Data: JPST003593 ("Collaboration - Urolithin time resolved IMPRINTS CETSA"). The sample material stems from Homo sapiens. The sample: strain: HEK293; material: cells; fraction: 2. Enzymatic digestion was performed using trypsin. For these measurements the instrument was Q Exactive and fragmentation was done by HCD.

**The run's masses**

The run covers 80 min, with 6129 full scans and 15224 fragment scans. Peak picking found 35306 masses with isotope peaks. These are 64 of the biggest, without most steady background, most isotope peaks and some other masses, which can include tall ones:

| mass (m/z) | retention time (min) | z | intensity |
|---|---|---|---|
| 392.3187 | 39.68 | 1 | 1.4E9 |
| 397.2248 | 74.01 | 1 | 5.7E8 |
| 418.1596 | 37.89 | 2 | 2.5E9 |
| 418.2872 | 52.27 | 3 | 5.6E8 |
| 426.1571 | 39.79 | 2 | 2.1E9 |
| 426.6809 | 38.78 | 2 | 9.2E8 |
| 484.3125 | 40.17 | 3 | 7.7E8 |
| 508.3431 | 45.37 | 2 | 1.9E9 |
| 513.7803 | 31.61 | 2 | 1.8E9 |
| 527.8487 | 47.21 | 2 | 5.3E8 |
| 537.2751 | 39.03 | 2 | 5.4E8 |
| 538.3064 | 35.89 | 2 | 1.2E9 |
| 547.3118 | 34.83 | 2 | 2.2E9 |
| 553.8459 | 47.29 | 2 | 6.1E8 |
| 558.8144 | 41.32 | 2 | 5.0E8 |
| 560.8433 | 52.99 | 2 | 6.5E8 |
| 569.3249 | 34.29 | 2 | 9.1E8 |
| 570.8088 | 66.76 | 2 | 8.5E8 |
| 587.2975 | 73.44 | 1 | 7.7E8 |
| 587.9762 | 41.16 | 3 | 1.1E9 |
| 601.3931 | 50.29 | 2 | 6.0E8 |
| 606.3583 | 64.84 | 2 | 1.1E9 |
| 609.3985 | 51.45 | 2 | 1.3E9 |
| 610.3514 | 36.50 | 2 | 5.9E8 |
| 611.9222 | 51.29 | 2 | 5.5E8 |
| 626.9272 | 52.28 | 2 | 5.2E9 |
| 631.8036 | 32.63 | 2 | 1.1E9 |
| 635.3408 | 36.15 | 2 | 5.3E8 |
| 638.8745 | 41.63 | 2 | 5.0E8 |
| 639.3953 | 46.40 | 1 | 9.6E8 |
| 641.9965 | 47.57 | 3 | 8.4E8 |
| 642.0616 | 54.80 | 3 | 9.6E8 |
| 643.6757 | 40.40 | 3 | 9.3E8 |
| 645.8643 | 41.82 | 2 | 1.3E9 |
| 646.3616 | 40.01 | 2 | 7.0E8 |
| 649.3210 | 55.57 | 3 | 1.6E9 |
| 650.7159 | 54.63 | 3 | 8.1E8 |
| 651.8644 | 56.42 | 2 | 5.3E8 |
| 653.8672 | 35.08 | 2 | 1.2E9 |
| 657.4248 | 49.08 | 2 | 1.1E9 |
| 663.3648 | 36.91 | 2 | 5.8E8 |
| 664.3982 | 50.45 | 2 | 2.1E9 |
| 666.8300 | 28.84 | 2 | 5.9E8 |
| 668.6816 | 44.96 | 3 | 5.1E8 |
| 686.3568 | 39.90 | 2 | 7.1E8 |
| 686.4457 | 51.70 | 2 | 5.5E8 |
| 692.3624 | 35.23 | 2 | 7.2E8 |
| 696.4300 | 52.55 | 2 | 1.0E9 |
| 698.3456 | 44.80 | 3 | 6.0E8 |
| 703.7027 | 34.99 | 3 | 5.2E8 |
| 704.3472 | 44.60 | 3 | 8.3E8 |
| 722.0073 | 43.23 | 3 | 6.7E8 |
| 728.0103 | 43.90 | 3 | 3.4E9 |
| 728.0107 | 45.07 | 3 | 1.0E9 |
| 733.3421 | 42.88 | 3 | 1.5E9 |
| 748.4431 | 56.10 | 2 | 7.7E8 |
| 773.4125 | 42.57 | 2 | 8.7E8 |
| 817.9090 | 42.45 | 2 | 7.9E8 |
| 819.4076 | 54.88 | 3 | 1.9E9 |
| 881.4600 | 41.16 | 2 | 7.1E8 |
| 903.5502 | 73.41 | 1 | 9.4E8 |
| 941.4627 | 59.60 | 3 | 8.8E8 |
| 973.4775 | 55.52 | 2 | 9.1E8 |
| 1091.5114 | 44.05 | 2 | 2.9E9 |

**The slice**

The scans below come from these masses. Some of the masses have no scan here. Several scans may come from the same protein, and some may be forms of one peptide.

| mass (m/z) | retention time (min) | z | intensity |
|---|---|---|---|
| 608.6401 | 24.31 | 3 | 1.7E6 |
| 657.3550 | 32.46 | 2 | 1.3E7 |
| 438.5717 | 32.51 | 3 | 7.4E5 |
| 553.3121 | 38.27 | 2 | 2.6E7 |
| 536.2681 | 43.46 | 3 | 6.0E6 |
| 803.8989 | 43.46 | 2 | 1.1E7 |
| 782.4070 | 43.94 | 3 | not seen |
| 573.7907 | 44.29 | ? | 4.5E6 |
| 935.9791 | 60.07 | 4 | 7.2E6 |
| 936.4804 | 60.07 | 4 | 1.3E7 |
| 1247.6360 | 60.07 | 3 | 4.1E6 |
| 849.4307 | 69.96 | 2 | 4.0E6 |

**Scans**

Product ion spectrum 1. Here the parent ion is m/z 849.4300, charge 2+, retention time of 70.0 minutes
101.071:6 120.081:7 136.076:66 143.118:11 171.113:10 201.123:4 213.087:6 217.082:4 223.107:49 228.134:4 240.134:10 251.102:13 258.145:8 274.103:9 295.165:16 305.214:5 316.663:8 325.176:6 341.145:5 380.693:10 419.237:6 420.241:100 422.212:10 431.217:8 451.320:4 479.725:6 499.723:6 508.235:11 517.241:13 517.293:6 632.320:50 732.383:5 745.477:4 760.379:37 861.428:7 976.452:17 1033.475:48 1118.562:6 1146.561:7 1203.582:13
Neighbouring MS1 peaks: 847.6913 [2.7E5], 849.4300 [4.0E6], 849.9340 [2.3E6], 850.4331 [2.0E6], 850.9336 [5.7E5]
Peak labels: y2+ at 295.17; b1+ at 420.24; b2+ at 517.29; b3+ at 632.32; b4+ at 760.38; b5+ at 861.43; b6+ at 976.45; b7+ at 1033.48; b8+ at 1146.56; b9+ at 1203.58; a4+ at 732.38; a8+ at 1118.56; internal GL-CO at 143.12; internal GL at 171.11; internal LS at 201.12; internal PD at 213.09; internal TD at 217.08; internal SY-CO at 223.11; internal GLG at 228.13; internal GLS-H2O at 240.13; internal SY at 251.10; internal GLS at 258.15; internal TDG at 274.10; internal PDQ at 341.15; Imm-Q at 101.07; Imm-Y at 136.08; cleaved tag at 305.21
Proposed sequence: [TMTpro]-DPDQTDGLGLSYL
Chance of being right: 0.99
Source protein: Gelsolin (GSN, P06396)

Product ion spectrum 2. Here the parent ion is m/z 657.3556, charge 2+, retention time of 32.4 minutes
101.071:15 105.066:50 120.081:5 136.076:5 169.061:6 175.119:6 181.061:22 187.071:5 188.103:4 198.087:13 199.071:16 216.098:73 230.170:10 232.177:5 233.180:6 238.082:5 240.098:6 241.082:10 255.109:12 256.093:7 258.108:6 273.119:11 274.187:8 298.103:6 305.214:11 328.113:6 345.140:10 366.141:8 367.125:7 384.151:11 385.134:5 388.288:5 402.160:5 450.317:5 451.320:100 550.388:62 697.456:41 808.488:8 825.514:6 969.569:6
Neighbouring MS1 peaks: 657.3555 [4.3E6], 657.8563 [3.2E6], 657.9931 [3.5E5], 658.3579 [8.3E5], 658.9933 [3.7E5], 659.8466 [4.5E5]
Peak labels: y1+ at 451.32; y2+ at 550.39; y3+ at 697.46; y4+ at 825.51; y6+ at 969.57; b2+ at 216.10; b3+ at 345.14; b4+ at 402.16; y4-NH3+ at 808.49; b2-H2O+ at 198.09; b2-NH3+ at 199.07; b3-NH3+ at 328.11; b4-H2O+ at 384.15; b4-NH3+ at 385.13; a2+ at 188.10; internal EG-H2O at 169.06; internal EG at 187.07; internal QE-H2O at 240.10; internal GSQ-H2O at 255.11; internal QE at 258.11; internal GSQ at 273.12; Imm-Q at 101.07; Imm-F at 120.08; cleaved tag at 305.21
Proposed sequence: SQEGSQFVK[TMTpro]
Chance of being right: 0.99
Source protein: Eukaryotic peptide chain release factor subunit 1 (ETF1, P62495)

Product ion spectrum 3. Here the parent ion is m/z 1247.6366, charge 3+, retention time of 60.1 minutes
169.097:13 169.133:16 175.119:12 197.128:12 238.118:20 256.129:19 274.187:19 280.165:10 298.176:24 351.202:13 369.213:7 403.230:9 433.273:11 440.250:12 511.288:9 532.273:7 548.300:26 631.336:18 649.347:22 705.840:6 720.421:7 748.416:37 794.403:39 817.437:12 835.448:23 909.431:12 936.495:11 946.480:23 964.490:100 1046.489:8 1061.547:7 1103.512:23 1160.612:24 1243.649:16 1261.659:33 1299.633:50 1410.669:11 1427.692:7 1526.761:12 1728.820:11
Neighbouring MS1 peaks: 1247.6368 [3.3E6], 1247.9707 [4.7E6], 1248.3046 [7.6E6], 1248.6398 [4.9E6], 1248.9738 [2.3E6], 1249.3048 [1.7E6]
Peak labels: y1+ at 175.12; y2+ at 274.19; y3+ at 403.23; y4+ at 532.27; y5+ at 631.34; y6+ at 794.40; y7+ at 909.43; y8+ at 1046.49; y9+ at 1103.51; y11+ at 1299.63; y12+ at 1427.69; y13+ at 1526.76; y15+ at 1728.82; b1+ at 433.27; b2+ at 548.30; b3+ at 649.35; b4+ at 748.42; b5+ at 835.45; b6+ at 964.49; b7+ at 1061.55; b8+ at 1160.61; b9+ at 1261.66; y12-NH3+ at 1410.67; y12-NH3++ at 705.84; b5-H2O+ at 817.44; b6-H2O+ at 946.48; b9-H2O+ at 1243.65; a4+ at 720.42; a6+ at 936.50; internal PA at 169.10; internal PV-CO at 169.13; internal PV at 197.13; internal PAS-H2O at 238.12; internal PAS at 256.13; internal PVT-H2O at 280.17; internal PVT at 298.18; internal VTPA at 369.21; internal PASLA at 440.25; internal PASLAA at 511.29
Proposed sequence: [TMTpro]-QDTVSEPVTPASLAALQSDVQPVGHDYVEEVR
Chance of being right: 0.99
Source protein: Zinc finger RNA-binding protein (ZFR, Q96KR1)

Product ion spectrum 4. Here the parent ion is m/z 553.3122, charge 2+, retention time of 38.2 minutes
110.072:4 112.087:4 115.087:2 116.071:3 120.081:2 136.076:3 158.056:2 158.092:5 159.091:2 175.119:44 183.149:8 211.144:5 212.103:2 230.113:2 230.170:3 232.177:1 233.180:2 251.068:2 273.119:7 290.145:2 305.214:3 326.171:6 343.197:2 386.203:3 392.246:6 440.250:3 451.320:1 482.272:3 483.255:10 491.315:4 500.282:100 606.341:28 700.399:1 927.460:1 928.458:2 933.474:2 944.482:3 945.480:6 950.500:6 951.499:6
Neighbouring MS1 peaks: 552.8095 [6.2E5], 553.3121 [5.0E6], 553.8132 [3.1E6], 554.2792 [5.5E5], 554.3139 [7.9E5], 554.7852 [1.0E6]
Peak labels: y1+ at 175.12; y2+ at 290.15; y4+ at 500.28; b1+ at 392.25; b2+ at 491.32; b3+ at 606.34; y1-NH3+ at 158.09; y2-NH3+ at 273.12; y3-NH3+ at 386.20; y4-H2O+ at 482.27; y4-NH3+ at 483.26; internal PL-CO at 183.15; internal PL at 211.14; internal DPL at 326.17; Imm-R-NH3 at 112.09; cleaved tag at 305.21
Proposed sequence: [TMTpro]-SVDPLDR
Chance of being right: 0.98
Source protein: Gelsolin (GSN, P06396)

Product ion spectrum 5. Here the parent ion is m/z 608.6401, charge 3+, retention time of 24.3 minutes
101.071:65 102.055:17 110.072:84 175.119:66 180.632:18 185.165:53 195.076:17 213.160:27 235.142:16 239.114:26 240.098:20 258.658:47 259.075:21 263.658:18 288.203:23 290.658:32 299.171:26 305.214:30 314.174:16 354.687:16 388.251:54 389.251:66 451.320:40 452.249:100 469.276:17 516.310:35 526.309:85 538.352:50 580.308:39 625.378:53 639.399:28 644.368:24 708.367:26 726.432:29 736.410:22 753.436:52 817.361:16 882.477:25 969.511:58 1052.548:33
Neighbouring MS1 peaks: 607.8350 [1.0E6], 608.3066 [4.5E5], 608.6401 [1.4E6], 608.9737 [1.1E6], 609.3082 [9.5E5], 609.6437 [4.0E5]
Peak labels: y1+ at 175.12; y2+ at 288.20; y3+ at 389.25; y4+ at 526.31; y4++ at 263.66; y5+ at 625.38; y6+ at 753.44; y7+ at 882.48; y8+ at 969.51; b1+ at 452.25; b2+ at 580.31; b3+ at 708.37; y6-NH3+ at 736.41; y9-CH4SO+ at 1052.55; b2-CH4SO+ at 516.31; b3-CH4SO+ at 644.37; internal HT at 239.11; Imm-Q at 101.07; Imm-E at 102.06; Imm-H at 110.07; cleaved tag at 305.21
Proposed sequence: [TMTpro]-M[Oxidation]QQM[Oxidation]SEQVHTLR
Chance of being right: 0.99
Source protein: Golgin subfamily A member 2 (GOLGA2, Q08379)

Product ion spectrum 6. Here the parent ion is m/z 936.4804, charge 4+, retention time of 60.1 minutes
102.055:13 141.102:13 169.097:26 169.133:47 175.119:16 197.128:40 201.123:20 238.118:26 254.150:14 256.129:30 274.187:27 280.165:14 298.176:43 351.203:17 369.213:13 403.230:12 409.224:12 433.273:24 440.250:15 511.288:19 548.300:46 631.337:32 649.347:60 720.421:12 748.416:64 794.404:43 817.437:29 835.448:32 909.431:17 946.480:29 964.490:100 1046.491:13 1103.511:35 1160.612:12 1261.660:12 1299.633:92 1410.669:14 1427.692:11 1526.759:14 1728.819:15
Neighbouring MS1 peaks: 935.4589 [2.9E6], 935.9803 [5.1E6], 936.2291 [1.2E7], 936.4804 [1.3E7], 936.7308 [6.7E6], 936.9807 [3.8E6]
Peak labels: y1+ at 175.12; y2+ at 274.19; y3+ at 403.23; y5+ at 631.34; y6+ at 794.40; y7+ at 909.43; y8+ at 1046.49; y9+ at 1103.51; y11+ at 1299.63; y12+ at 1427.69; y13+ at 1526.76; y15+ at 1728.82; b1+ at 433.27; b2+ at 548.30; b3+ at 649.35; b4+ at 748.42; b5+ at 835.45; b6+ at 964.49; b8+ at 1160.61; b9+ at 1261.66; y12-NH3+ at 1410.67; b5-H2O+ at 817.44; b6-H2O+ at 946.48; a4+ at 720.42; internal PA-CO at 141.10; internal PA at 169.10; internal PV-CO at 169.13; internal PV at 197.13; internal TV at 201.12; internal PAS-H2O at 238.12; internal PVG at 254.15; internal PAS at 256.13; internal PVT-H2O at 280.17; internal PVT at 298.18; internal VTPA at 369.21; internal PASLA at 440.25; internal PASLAA at 511.29; Imm-E at 102.06
Proposed sequence: [TMTpro]-QDTVSEPVTPASLAALQSDVQPVGHDYVEEVR picked at isotope +2
Chance of being right: 0.99
Source protein: Zinc finger RNA-binding protein (ZFR, Q96KR1)

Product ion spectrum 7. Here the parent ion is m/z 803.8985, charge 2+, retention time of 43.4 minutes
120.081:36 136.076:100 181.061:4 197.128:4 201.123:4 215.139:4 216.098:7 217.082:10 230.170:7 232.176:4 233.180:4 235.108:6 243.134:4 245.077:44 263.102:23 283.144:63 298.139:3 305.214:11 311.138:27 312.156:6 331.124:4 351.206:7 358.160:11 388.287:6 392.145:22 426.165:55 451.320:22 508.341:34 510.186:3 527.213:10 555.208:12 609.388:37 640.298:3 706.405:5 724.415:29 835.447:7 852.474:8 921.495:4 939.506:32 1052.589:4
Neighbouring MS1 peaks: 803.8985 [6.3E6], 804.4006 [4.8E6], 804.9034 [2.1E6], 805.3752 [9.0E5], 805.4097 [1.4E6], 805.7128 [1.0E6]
Peak labels: y1+ at 451.32; y2+ at 508.34; y3+ at 609.39; y4+ at 724.42; y5+ at 852.47; y6+ at 939.51; y7+ at 1052.59; b2+ at 311.14; b3+ at 426.17; b4+ at 555.21; y4-H2O+ at 706.41; y5-NH3+ at 835.45; y6-H2O+ at 921.50; a2+ at 283.14; a4+ at 527.21; internal IS at 201.12; internal EI-CO at 215.14; internal SQ at 216.10; internal DT at 217.08; internal FD-CO at 235.11; internal EI at 243.13; internal DE at 245.08; internal FD at 263.10; internal SQD at 331.12; internal DEI at 358.16; internal FDE at 392.15; Imm-F at 120.08; Imm-Y at 136.08; cleaved tag at 305.21
Proposed sequence: YFDEISQDTGK[TMTpro]
Chance of being right: 0.99
Source protein: Eukaryotic peptide chain release factor subunit 1 (ETF1, P62495)

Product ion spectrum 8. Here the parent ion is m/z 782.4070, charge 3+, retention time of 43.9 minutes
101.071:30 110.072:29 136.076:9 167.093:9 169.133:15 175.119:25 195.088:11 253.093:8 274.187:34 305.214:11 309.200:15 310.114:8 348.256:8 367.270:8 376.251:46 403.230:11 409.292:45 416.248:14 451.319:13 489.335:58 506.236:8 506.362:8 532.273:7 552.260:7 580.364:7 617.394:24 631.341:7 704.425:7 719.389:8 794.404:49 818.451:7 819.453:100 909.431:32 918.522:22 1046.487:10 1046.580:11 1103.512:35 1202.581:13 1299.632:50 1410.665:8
Relative to scan 3, this peptide measures about 1395.69 Da lighter. Shared peaks include scan 3's y3+, y4+, y5+, y6+, y7+, y8+, y9+ and y11+.
Peak labels: y1+ at 175.12; y2+ at 274.19; y3+ at 403.23; y4+ at 532.27; y5+ at 631.34; y6+ at 794.40; y7+ at 909.43; y8+ at 1046.49; y9+ at 1103.51; y9++ at 552.26; y10+ at 1202.58; y11+ at 1299.63; b1+ at 376.25; b2+ at 489.34; b3+ at 617.39; b4+ at 704.43; b5+ at 819.45; b6+ at 918.52; b7+ at 1046.58; y12-NH3+ at 1410.67; a1+ at 348.26; internal GH-CO at 167.09; internal GH at 195.09; internal HD at 253.09; internal GHD at 310.11; internal PVGHD at 506.24; Imm-Q at 101.07; Imm-H at 110.07; Imm-Y at 136.08; cleaved tag at 305.21
Proposed sequence: [TMTpro]-ALQSDVQPVGHDYVEEVR
Chance of being right: 0.99
Source protein: Zinc finger RNA-binding protein (ZFR, Q96KR1)

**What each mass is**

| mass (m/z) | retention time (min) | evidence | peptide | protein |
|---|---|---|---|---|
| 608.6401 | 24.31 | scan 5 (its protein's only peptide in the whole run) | [TMTpro]-M[Oxidation]QQM[Oxidation]SEQVHTLR | GOLGA2 (rests on one peptide) |
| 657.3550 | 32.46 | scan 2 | SQEGSQFVK[TMTpro] | ETF1 |
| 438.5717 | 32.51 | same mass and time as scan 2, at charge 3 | SQEGSQFVK[TMTpro] | ETF1 |
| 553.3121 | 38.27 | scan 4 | [TMTpro]-SVDPLDR | GSN |
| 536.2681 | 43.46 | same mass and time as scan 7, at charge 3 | YFDEISQDTGK[TMTpro] | ETF1 |
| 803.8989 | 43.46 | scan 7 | YFDEISQDTGK[TMTpro] | ETF1 |
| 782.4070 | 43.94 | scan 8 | [TMTpro]-ALQSDVQPVGHDYVEEVR | ZFR |
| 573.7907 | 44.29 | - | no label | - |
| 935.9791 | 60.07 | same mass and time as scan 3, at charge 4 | [TMTpro]-QDTVSEPVTPASLAALQSDVQPVGHDYVEEVR | ZFR |
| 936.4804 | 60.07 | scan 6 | [TMTpro]-QDTVSEPVTPASLAALQSDVQPVGHDYVEEVR picked at isotope +2 | ZFR |
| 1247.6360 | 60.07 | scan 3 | [TMTpro]-QDTVSEPVTPASLAALQSDVQPVGHDYVEEVR | ZFR |
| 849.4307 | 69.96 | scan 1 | [TMTpro]-DPDQTDGLGLSYL | GSN |

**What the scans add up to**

- Scans 1 and 4: 2 peptides of Gelsolin (GSN, P06396). These scans cover residues 398-410 and 769-775 of its 782 residues.
- Scans 2 and 7: 2 peptides of Eukaryotic peptide chain release factor subunit 1 (ETF1, P62495). These scans cover residues 290-300 and 396-404 of its 437 residues.
- Scans 3, 6 and 8: 2 peptides of Zinc finger RNA-binding protein (ZFR, Q96KR1). These scans cover residues 542-573 of its 1074 residues.